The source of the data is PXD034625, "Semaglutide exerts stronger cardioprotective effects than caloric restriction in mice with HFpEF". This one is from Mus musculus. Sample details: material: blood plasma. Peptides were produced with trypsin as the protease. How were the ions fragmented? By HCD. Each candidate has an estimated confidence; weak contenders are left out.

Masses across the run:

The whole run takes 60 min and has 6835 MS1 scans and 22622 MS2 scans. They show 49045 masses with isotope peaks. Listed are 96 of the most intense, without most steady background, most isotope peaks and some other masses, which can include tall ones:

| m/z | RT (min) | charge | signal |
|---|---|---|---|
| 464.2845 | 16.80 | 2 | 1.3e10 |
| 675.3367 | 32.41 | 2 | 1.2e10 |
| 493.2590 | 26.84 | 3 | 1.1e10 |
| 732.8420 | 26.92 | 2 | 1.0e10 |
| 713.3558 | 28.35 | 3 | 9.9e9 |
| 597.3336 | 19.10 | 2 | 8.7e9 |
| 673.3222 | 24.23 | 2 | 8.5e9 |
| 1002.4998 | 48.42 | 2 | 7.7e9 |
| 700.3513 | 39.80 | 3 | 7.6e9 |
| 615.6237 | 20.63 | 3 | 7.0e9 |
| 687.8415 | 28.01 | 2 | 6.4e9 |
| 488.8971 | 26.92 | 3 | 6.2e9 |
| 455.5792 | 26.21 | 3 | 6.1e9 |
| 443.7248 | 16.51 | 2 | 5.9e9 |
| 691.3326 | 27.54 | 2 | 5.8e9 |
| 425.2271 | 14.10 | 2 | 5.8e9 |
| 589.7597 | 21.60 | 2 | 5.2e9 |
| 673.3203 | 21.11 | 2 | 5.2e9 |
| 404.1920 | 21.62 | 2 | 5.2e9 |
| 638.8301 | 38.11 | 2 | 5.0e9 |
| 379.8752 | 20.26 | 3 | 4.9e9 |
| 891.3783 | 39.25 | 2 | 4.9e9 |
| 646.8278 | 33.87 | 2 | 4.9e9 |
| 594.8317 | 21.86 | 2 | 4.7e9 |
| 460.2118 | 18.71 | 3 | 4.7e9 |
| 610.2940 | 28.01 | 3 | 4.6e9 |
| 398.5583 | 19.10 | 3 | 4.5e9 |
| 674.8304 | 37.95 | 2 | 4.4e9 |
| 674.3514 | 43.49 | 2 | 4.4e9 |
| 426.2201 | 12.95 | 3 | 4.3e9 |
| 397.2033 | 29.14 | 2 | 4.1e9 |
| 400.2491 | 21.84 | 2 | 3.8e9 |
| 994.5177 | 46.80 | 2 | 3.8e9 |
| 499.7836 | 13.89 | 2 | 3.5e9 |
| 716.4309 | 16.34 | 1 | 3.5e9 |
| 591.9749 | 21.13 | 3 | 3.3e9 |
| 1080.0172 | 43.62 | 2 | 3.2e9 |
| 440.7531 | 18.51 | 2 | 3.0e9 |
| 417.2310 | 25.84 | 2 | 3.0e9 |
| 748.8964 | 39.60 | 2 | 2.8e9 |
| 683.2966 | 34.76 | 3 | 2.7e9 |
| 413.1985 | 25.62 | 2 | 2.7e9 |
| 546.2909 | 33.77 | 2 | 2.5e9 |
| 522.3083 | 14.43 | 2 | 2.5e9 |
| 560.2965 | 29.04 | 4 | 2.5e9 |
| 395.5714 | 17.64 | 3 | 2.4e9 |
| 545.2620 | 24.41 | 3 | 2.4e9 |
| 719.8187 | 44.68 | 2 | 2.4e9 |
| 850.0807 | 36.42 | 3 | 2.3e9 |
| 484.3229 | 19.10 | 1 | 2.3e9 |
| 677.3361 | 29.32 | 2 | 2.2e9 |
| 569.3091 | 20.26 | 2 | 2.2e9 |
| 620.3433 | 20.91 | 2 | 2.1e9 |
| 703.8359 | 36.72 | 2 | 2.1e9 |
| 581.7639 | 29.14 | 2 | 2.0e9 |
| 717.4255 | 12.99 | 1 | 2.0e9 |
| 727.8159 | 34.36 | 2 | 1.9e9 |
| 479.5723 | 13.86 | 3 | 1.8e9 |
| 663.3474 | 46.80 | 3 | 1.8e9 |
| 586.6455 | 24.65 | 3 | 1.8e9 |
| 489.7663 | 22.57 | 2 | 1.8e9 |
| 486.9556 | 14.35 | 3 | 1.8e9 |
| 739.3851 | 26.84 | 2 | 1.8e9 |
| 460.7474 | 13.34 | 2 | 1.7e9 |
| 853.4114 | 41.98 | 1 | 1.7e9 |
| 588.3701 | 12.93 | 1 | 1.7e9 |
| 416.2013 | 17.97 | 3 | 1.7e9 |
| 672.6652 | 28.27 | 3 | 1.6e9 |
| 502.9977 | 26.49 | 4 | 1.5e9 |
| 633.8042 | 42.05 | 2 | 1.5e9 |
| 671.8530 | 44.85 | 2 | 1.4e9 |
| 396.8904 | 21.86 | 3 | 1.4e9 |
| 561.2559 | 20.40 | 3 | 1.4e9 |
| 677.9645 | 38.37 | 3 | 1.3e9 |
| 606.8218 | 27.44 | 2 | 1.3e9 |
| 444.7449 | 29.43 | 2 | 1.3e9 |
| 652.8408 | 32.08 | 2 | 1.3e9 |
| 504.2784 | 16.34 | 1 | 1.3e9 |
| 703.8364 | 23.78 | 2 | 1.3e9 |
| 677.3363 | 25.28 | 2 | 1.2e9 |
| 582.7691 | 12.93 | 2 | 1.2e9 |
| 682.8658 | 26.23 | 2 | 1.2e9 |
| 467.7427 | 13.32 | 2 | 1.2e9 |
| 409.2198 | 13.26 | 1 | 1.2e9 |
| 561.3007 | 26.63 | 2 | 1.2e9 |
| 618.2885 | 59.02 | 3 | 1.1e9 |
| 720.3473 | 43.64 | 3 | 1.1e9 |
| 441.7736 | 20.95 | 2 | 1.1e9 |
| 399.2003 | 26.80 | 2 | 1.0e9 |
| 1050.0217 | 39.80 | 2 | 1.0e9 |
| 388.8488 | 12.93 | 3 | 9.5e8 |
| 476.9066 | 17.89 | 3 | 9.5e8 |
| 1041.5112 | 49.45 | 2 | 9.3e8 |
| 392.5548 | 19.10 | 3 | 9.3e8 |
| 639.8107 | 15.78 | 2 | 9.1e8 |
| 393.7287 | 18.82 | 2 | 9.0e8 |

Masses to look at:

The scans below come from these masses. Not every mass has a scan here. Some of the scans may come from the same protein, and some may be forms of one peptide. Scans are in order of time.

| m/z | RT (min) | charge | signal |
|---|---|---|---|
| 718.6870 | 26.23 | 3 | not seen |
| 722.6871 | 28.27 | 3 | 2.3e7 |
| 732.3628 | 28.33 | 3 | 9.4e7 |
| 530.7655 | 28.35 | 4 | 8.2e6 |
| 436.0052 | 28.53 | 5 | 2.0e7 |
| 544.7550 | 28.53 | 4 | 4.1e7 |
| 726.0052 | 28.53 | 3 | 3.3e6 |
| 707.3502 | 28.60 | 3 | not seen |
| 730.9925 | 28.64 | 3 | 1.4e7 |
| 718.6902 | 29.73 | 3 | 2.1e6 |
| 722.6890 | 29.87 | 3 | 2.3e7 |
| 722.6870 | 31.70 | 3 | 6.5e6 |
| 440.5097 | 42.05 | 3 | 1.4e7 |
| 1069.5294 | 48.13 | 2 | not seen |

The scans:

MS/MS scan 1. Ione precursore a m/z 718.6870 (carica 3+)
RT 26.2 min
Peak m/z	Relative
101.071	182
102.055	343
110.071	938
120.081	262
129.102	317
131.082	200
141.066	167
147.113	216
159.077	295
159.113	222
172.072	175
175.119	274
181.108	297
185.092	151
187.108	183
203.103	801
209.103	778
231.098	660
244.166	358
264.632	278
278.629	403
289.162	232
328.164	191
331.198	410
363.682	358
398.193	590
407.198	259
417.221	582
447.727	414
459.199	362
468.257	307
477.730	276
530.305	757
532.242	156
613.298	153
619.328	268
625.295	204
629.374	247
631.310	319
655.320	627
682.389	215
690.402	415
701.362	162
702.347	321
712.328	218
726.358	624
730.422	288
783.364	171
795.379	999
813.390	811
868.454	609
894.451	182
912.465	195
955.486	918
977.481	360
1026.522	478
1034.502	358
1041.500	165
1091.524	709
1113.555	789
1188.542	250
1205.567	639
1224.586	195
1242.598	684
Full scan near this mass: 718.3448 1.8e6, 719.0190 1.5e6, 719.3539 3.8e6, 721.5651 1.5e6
Rank 1: HAFSP(ox)VASVESASGETLHSPK (30%); or H(ox)AFSPVASVESASGETLHSPK (10%)
Source protein: Alpha-2-HS-glycoprotein (Ahsg, P29699), if the peptide is right
Ions assigned under the best match: imm. E (102.055), imm. H (110.071), imm. F (120.081), y1-18 (129.102), internal AS-28 (131.082), internal AS-18 (141.066), y1 (147.113), internal AS (159.077), internal SV-28 (159.113), a2 (181.108), internal SP (185.092), internal SV (187.108), internal ET-28 (203.103), b2 (209.103), internal ET (231.098), y2 (244.166), b5^2 (278.629), b6^2 (328.164), y3 (331.198), b7^2 (363.682), b8-18^2 (398.193), b8^2 (407.198), b9-18^2 (447.727), y4 (468.257), b6 (655.320), y6 (682.389), b7 (726.358), b8-18 (795.379), b8 (813.390), y8 (868.454), b9-18 (894.451), b9 (912.465), y9 (955.486), y10 (1026.522), b10 (1041.500), y11 (1113.555), y12-18 (1224.586), y12 (1242.598)

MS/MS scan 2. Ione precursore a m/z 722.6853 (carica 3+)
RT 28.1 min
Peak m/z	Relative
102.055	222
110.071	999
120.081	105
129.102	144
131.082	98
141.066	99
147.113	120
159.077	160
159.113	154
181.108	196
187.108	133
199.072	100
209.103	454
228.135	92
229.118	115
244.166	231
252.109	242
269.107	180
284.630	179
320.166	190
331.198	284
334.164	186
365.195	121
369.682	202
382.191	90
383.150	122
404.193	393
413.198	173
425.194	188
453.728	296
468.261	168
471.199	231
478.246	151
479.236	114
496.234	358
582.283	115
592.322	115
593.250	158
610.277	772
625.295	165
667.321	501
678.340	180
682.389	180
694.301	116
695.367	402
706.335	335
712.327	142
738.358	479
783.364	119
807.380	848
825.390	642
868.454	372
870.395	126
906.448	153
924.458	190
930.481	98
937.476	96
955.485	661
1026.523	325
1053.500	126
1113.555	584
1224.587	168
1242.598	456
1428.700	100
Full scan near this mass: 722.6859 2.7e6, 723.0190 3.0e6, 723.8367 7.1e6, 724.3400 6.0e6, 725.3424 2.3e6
Rank 1: HAFS(fo)PVASVESASGETLHSPK (85%)
Source protein: Alpha-2-HS-glycoprotein (Ahsg, P29699)
Ions assigned: imm. E (102.055), imm. H (110.071), imm. F (120.081), y1-18 (129.102), internal AS-28 (131.082), internal AS-18 (141.066), y1 (147.113), internal AS (159.077), internal SV-28 (159.113), a2 (181.108), internal SV (187.108), b2 (209.103), internal VE (229.118), y2 (244.166), b5^2 (284.630), y3 (331.198), b6^2 (334.164), b7^2 (369.682), b8-18^2 (404.193), b8^2 (413.198), b9-18^2 (453.728), y4 (468.261), b4 (471.199), y9^2 (478.246), b6 (667.321), y6 (682.389), y14-17^2 (706.335), b7 (738.358), b8-18 (807.380), b8 (825.390), y8 (868.454), b9-18 (906.448), b9 (924.458), y9-18 (937.476), y9 (955.485), y10 (1026.523), b10 (1053.500), y11 (1113.555), y12-18 (1224.587), y12 (1242.598), y14 (1428.700)

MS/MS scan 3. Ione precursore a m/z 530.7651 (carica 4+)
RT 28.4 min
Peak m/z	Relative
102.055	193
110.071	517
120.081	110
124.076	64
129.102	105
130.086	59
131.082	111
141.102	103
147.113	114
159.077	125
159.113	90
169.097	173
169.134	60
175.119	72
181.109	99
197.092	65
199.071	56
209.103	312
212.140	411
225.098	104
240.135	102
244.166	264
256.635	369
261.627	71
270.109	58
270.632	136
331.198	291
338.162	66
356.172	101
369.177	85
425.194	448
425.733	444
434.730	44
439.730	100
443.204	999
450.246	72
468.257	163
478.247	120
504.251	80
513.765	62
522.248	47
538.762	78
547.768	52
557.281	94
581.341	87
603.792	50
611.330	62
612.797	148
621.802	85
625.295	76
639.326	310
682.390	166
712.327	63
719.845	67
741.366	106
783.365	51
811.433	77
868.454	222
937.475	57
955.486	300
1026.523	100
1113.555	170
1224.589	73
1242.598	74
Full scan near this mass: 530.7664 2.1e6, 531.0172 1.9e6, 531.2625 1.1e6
Against scan 2, this peptide measures about 46.00 Da lighter. Recurring here: that scan's y4, y6, y8, y9, y9^2, y10, y11 and y12.
Rank 1: HAFSPVAS(-h2o)VESASGETLHSPK (85%)
Source protein: Alpha-2-HS-glycoprotein (Ahsg, P29699)
Ions assigned: imm. E (102.055), imm. H (110.071), imm. F (120.081), y1-18 (129.102), y1-17 (130.086), internal SA-28 (131.082), internal S(-h2o)V-28 (141.102), y1 (147.113), internal SA (159.077), internal S(-h2o)V (169.097), a2 (181.109), b2 (209.103), internal HS (225.098), internal VAS(-h2o) (240.135), y2 (244.166), b5-18^2 (261.627), b5^2 (270.632), y3 (331.198), b3-18 (338.162), b3 (356.172), internal AS(-h2o)VE (369.177), b4-18 (425.194), y8^2 (434.730), b9^2 (439.730), b4 (443.204), y4-18 (450.246), y4 (468.257), y9^2 (478.247), b10^2 (504.251), y10^2 (513.765), b5-18 (522.248), b11-18^2 (538.762), b11^2 (547.768), y11^2 (557.281), y5 (581.341), a6 (611.330), y12-18^2 (612.797), y12^2 (621.802), b6 (639.326), y6 (682.390), y15^2 (741.366), y7 (811.433), y8 (868.454), y9-18 (937.475), y9 (955.486), y10 (1026.523), y11 (1113.555), y12-18 (1224.589), y12 (1242.598)

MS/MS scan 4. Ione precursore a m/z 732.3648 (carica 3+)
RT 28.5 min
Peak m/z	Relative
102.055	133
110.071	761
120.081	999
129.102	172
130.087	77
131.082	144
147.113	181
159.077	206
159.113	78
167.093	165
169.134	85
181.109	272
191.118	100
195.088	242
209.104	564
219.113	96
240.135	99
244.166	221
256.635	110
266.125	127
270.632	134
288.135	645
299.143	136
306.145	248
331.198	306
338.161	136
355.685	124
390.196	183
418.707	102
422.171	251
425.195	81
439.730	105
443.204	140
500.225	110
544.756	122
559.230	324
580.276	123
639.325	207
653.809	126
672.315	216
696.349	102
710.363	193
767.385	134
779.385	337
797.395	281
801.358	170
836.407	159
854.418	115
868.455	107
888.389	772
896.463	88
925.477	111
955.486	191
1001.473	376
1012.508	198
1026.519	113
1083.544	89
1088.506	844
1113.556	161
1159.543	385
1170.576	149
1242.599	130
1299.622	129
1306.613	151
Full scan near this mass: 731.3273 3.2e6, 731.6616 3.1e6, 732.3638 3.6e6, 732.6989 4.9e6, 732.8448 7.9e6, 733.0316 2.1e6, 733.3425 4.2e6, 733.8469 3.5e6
Against scan 2, this peptide measures about 29.04 Da heavier. Shared peaks include scan 2's b2, y1, y2 and y3.
Rank 1: HAFSPVASVESASGETLH(cam)SPK (55%); or HAFSPVASVESASGE(cam)TLHSPK (15%)
Source protein: Alpha-2-HS-glycoprotein (Ahsg, P29699), if the peptide is right
Ions assigned under the best match: imm. E (102.055), imm. H (110.071), imm. F (120.081), y1-18 (129.102), y1-17 (130.087), internal AS-28 (131.082), y1 (147.113), internal AS (159.077), a2 (181.109), internal AF-28 (191.118), b2 (209.104), internal AF (219.113), y2 (244.166), b5^2 (270.632), internal AFS-18 (288.135), internal AFS (306.145), y3 (331.198), b3-18 (338.161), b7^2 (355.685), b8-18^2 (390.196), b4-18 (425.195), b9-18^2 (439.730), b4 (443.204), b6 (639.325), b7 (710.363), b8-18 (779.385), b8 (797.395), y7 (868.455), b9 (896.463), y8 (925.477), y9 (1012.508), y10 (1083.544), y11 (1170.576), y12 (1299.622)

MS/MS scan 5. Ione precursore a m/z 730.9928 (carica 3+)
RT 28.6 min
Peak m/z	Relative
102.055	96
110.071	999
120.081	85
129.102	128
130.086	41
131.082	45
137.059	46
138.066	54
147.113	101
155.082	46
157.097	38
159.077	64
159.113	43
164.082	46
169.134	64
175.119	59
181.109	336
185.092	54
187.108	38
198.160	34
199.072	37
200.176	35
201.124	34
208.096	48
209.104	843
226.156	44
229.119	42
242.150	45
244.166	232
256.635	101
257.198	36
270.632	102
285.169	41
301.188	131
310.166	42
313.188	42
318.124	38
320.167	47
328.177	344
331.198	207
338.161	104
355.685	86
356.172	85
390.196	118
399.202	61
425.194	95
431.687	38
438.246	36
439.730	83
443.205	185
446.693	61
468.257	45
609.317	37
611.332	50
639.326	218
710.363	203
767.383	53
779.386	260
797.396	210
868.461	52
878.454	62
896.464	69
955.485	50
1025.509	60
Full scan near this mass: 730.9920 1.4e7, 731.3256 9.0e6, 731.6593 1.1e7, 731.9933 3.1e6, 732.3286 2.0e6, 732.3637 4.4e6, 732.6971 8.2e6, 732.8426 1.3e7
Rank 1: unassigned

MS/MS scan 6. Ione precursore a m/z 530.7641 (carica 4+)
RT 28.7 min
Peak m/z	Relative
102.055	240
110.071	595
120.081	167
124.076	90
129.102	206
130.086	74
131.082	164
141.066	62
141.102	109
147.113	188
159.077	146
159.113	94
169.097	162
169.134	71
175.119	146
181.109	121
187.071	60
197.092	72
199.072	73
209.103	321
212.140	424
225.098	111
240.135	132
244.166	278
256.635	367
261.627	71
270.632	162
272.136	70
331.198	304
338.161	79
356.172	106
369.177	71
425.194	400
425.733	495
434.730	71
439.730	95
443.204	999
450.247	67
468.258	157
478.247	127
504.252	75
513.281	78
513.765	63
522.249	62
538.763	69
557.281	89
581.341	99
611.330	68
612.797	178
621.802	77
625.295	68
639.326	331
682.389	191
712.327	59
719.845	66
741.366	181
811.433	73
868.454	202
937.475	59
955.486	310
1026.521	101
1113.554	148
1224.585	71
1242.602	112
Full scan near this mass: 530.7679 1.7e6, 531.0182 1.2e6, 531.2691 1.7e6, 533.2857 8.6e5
The same precursor as scan 3 and at about the same time. Shared peaks include scan 3's y9^2, y10, y10^2, y11, y11^2, y12, y12^2 and y15^2.
Rank 1: HAFSPVAS(-h2o)VESASGETLHSPK (85%)
Source protein: Alpha-2-HS-glycoprotein (Ahsg, P29699)
Ions assigned: imm. E (102.055), imm. H (110.071), imm. F (120.081), y1-18 (129.102), y1-17 (130.086), internal SA-28 (131.082), internal AS(-h2o) (141.066), internal S(-h2o)V-28 (141.102), y1 (147.113), internal SA (159.077), internal S(-h2o)V (169.097), a2 (181.109), internal GE (187.071), b2 (209.103), internal HS (225.098), internal VAS(-h2o) (240.135), y2 (244.166), b5-18^2 (261.627), b5^2 (270.632), y3 (331.198), b3-18 (338.161), b3 (356.172), internal AS(-h2o)VE (369.177), b4-18 (425.194), y8^2 (434.730), b9^2 (439.730), b4 (443.204), y4-18 (450.247), y4 (468.258), y9^2 (478.247), b10^2 (504.252), y10^2 (513.765), b5-18 (522.249), b11-18^2 (538.763), y11^2 (557.281), y5 (581.341), a6 (611.330), y12-18^2 (612.797), y12^2 (621.802), b6 (639.326), y6 (682.389), y15^2 (741.366), y7 (811.433), y8 (868.454), y9-18 (937.475), y9 (955.486), y10 (1026.521), y11 (1113.554), y12-18 (1224.585), y12 (1242.602)

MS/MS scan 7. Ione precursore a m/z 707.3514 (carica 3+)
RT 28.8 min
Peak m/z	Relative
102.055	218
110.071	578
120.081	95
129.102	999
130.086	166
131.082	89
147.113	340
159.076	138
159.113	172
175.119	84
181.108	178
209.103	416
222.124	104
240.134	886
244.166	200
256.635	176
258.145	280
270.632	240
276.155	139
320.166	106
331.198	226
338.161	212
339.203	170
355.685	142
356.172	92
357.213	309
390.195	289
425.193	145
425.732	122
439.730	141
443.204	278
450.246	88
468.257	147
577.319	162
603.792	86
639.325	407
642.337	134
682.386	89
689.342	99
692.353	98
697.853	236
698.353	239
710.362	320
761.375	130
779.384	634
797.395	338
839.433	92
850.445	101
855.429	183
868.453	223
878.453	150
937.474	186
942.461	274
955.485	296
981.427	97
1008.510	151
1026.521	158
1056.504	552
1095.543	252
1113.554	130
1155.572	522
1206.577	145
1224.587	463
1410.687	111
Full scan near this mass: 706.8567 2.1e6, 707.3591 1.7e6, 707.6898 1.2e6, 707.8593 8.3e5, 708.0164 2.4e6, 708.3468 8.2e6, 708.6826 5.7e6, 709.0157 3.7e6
Rank 1: HAFSPVASVE(-h2o)SASGETLHSPK (40%); or HAFSPVASVES(-h2o)ASGETLHSPK (25%); or HAFSPVAS(-h2o)VESASGETLHSPK (20%)
Source protein: Alpha-2-HS-glycoprotein (Ahsg, P29699)
Ions assigned under the best match: imm. E (102.055), imm. H (110.071), imm. F (120.081), y1-18 (129.102), y1-17 (130.086), internal AS-28 (131.082), y1 (147.113), internal AS (159.076), a2 (181.108), b2 (209.103), internal VAS-18 (240.134), y2 (244.166), internal VAS (258.145), b5^2 (270.632), b6^2 (320.166), y3 (331.198), b3-18 (338.161), b7^2 (355.685), b3 (356.172), internal VASV (357.213), b8-18^2 (390.195), b4-18 (425.193), b9-18^2 (439.730), b4 (443.204), y4-18 (450.246), y4 (468.257), y12-18^2 (603.792), b6 (639.325), y6 (682.386), b7-18 (692.353), b7 (710.362), b8-18 (779.384), b8 (797.395), y17^2 (839.433), y8-18 (850.445), y8 (868.453), b9-18 (878.453), y9-18 (937.474), y9 (955.485), y10-18 (1008.510), y10 (1026.521), y11-18 (1095.543), y11 (1113.554), y12-18 (1206.577), y12 (1224.587), y14 (1410.687)

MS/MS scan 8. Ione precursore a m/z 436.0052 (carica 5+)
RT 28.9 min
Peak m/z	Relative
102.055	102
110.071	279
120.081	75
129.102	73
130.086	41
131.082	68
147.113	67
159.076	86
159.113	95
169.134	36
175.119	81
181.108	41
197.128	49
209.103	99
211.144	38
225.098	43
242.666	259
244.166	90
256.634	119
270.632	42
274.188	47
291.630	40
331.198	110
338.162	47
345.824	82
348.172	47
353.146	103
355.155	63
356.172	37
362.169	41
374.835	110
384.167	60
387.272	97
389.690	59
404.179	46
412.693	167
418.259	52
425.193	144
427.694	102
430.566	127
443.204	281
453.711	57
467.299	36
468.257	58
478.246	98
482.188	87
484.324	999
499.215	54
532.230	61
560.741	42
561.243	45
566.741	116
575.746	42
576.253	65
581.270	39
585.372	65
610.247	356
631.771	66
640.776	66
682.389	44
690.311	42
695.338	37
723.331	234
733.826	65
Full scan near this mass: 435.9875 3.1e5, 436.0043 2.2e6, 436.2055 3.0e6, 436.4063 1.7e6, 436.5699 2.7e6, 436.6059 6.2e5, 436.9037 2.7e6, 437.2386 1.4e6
Compared with scan 2, the neutral mass is about 9.96 Da heavier. Shared peaks include that scan's b2, y1, y2, y3, y4, y6 and y9^2.
Rank 1: HAFSPVASVESASGETLHSPK with a calcium ion in place of two protons (+37.947 Da) (unlocalised) (90%)
Source protein: Alpha-2-HS-glycoprotein (Ahsg, P29699)
Ions assigned: imm. E (102.055), imm. H (110.071), imm. F (120.081), y1-18 (129.102), y1-17 (130.086), y1 (147.113), a2 (181.108), b2 (209.103), y2 (244.166), b5^2 (270.632), y3 (331.198), b3-18 (338.162), b3 (356.172), b4-18 (425.193), b4 (443.204), y4 (468.257), y9^2 (478.246), b10^2 (532.230), b11-18^2 (566.741), b11^2 (575.746), y12-18^2 (631.771), y12^2 (640.776), y6 (682.389), y13^2 (690.311), y14^2 (733.826)

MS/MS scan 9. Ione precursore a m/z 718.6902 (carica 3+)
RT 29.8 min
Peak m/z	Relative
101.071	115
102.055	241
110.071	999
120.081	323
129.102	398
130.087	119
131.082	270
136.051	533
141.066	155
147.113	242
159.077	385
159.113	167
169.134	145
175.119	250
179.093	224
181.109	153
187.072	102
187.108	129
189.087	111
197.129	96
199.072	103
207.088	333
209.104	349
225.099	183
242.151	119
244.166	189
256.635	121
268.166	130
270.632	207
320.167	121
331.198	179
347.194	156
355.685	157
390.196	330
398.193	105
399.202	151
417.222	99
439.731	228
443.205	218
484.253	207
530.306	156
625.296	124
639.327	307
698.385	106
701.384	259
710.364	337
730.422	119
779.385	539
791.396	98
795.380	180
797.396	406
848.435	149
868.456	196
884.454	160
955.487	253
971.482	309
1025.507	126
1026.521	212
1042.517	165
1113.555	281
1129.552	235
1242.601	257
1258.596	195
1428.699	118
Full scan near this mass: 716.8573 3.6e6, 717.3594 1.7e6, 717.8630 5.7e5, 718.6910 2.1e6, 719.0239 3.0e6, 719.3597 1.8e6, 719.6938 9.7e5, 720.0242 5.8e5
Rank 1: HAFSPVASVESASGETLH(ox)SPK (50%); or HAFSPVASVESASGETLHSP(ox)K (25%)
Source protein: Alpha-2-HS-glycoprotein (Ahsg, P29699), if the peptide is right
Ions assigned under the best match: imm. E (102.055), imm. H (110.071), imm. F (120.081), y1-18 (129.102), y1-17 (130.087), internal AS-28 (131.082), internal AS-18 (141.066), y1 (147.113), internal AS (159.077), internal SV-28 (159.113), internal PV-28 (169.134), a2 (181.109), internal GE (187.072), internal SV (187.108), internal PV (197.129), b2 (209.104), y2 (244.166), internal PVA (268.166), b5^2 (270.632), b6^2 (320.167), y3 (331.198), b7^2 (355.685), b8-18^2 (390.196), b8^2 (399.202), b9-18^2 (439.731), b4 (443.205), y4 (484.253), b6 (639.327), y6 (698.385), b7 (710.364), b8-18 (779.385), b8 (797.396), y8 (884.454), y9 (971.482), b10 (1025.507), y10 (1042.517), y11 (1129.552), y12 (1258.596)

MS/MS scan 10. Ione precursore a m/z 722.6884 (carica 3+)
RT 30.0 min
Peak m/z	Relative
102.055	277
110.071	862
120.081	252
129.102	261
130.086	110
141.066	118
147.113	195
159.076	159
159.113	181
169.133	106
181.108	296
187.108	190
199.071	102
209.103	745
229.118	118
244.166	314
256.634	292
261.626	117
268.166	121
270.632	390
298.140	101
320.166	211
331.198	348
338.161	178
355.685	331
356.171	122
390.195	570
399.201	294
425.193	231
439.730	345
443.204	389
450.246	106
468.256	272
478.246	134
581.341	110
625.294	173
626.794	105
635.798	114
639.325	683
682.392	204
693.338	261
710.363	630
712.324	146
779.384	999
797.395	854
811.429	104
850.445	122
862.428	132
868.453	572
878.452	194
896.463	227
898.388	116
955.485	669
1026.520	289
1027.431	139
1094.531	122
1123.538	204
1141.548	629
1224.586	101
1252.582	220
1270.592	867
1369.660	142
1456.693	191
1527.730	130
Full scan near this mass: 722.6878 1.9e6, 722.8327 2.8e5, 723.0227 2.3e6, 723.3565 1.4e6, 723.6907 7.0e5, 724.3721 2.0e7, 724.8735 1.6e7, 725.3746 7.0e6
Same precursor as scan 2, but 2 min later. A modification may sit on another residue here, which would move the fragments between the two sites. The peaks in common include that scan's y2, y3, y4, y6, y8, y9, y9^2 and y10.
Rank 1: HAFSPVASVES(fo)ASGETLHSPK (90%)
Source protein: Alpha-2-HS-glycoprotein (Ahsg, P29699)
Ions assigned: imm. E (102.055), imm. H (110.071), imm. F (120.081), y1-18 (129.102), y1-17 (130.086), internal AS-18 (141.066), y1 (147.113), internal AS (159.076), internal SV-28 (159.113), a2 (181.108), internal SV (187.108), b2 (209.103), internal VE (229.118), y2 (244.166), b5-18^2 (261.626), internal PVA (268.166), b5^2 (270.632), b6^2 (320.166), y3 (331.198), b3-18 (338.161), b7^2 (355.685), b3 (356.171), b8-18^2 (390.195), b8^2 (399.201), b4-18 (425.193), b9-18^2 (439.730), b4 (443.204), y4-18 (450.246), y4 (468.256), y9^2 (478.246), y5 (581.341), y12-18^2 (626.794), y12^2 (635.798), b6 (639.325), y6 (682.392), b7 (710.363), b8-18 (779.384), b8 (797.395), y7 (811.429), y8-18 (850.445), y17^2 (862.428), y8 (868.453), b9-18 (878.452), b9 (896.463), y9 (955.485), y10 (1026.520), y11-18 (1123.538), y11 (1141.548), y12-18 (1252.582), y12 (1270.592), y13 (1369.660), y14 (1456.693), y15 (1527.730)

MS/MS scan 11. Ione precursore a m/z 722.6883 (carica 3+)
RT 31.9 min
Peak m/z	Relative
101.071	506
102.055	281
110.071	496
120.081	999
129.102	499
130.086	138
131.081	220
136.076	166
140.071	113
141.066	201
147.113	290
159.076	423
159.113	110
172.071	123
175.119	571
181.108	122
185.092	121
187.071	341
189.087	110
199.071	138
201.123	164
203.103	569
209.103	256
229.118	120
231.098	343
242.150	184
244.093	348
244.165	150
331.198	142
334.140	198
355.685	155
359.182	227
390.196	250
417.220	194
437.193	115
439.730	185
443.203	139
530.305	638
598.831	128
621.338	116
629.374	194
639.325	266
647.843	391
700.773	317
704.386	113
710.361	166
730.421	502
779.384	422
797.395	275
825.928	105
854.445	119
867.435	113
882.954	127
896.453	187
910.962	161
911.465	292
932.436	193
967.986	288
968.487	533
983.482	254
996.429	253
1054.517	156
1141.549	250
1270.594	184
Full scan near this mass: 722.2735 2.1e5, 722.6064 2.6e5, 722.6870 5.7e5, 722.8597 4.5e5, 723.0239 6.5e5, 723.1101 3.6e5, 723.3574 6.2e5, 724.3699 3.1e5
Rank 1: HAFSPVASVESASGET(fo)LHSPK (40%); or HAFSPVASVESAS(fo)GETLHSPK (40%)
Source protein: Alpha-2-HS-glycoprotein (Ahsg, P29699)
Ions assigned under the best match: imm. E (102.055), imm. H (110.071), imm. F (120.081), y1-18 (129.102), y1-17 (130.086), y1 (147.113), a2 (181.108), b2 (209.103), y2 (244.165), y3 (331.198), b7^2 (355.685), b8-18^2 (390.196), b9-18^2 (439.730), b4 (443.203), b6 (639.325), b7 (710.361), b8-18 (779.384), b8 (797.395), y9 (983.482), y10 (1054.517), y11 (1141.549)

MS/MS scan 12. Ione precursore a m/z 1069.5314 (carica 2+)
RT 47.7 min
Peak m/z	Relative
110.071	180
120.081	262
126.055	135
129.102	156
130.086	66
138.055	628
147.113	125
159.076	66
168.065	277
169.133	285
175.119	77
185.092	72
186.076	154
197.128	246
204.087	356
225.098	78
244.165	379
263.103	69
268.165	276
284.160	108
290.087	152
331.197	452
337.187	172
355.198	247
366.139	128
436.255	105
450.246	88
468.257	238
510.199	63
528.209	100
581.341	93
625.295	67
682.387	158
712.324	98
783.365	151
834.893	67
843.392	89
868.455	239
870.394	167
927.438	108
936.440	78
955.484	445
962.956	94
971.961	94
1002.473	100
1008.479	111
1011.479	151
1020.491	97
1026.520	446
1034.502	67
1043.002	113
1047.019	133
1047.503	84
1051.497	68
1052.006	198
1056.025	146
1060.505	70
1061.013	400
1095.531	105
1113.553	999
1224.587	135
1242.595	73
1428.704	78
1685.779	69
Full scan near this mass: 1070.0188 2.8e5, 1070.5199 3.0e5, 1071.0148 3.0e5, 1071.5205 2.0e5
Against scan 3, the neutral mass is about 18.02 Da heavier. The peaks in common include that scan's y4, y5, y6, y8, y9, y10, y11 and y12.
Rank 1: HAFSPVASVESASGETLHSPK (99%)
Source protein: Alpha-2-HS-glycoprotein (Ahsg, P29699)
Ions assigned: imm. H (110.071), imm. F (120.081), y1-18 (129.102), y1-17 (130.086), y1 (147.113), internal AS (159.076), internal PV-28 (169.133), internal SP (185.092), internal PV (197.128), internal HS (225.098), y2 (244.165), internal PVA (268.165), internal SPV (284.160), y3 (331.197), internal SPVA (355.198), y4-18 (450.246), y4 (468.257), y5 (581.341), y6 (682.387), y8 (868.455), y9 (955.484), y10 (1026.520), precursor-17^2 (1061.013), y11 (1113.553), y12-18 (1224.587), y12 (1242.595), y14 (1428.704)

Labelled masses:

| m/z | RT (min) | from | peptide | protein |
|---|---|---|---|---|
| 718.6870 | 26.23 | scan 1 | HAFSP(ox)VASVESASGETLHSPK (only a guess) | Ahsg, if the peptide is right |
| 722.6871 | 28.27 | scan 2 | HAFS(fo)PVASVESASGETLHSPK | Ahsg |
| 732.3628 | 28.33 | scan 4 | HAFSPVASVESASGETLH(cam)SPK (uncertain) | Ahsg, if the peptide is right |
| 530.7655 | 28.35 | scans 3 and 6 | HAFSPVAS(-h2o)VESASGETLHSPK | Ahsg |
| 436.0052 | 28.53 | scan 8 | HAFSPVASVESASGETLHSPK with a calcium ion in place of two protons (+37.947 Da); the site is not settled | Ahsg |
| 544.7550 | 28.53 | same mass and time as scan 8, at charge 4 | HAFSPVASVESASGETLHSPK plus a calcium ion in place of two protons (+37.947 Da), site not determined | Ahsg |
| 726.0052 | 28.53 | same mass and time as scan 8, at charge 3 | HAFSPVASVESASGETLHSPK and a calcium ion in place of two protons (+37.947 Da), position not fixed by the fragments | Ahsg |
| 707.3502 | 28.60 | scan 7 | HAFSPVASVE(-h2o)SASGETLHSPK (site uncertain) | Ahsg |
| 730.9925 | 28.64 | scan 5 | unlabelled | - |
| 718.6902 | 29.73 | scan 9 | HAFSPVASVESASGETLH(ox)SPK (only a guess) | Ahsg, if the peptide is right |
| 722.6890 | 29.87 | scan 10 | HAFSPVASVES(fo)ASGETLHSPK | Ahsg |
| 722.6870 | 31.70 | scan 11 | HAFSPVASVESASGET(fo)LHSPK (site uncertain) | Ahsg |
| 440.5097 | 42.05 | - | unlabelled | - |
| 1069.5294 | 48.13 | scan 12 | HAFSPVASVESASGETLHSPK | Ahsg |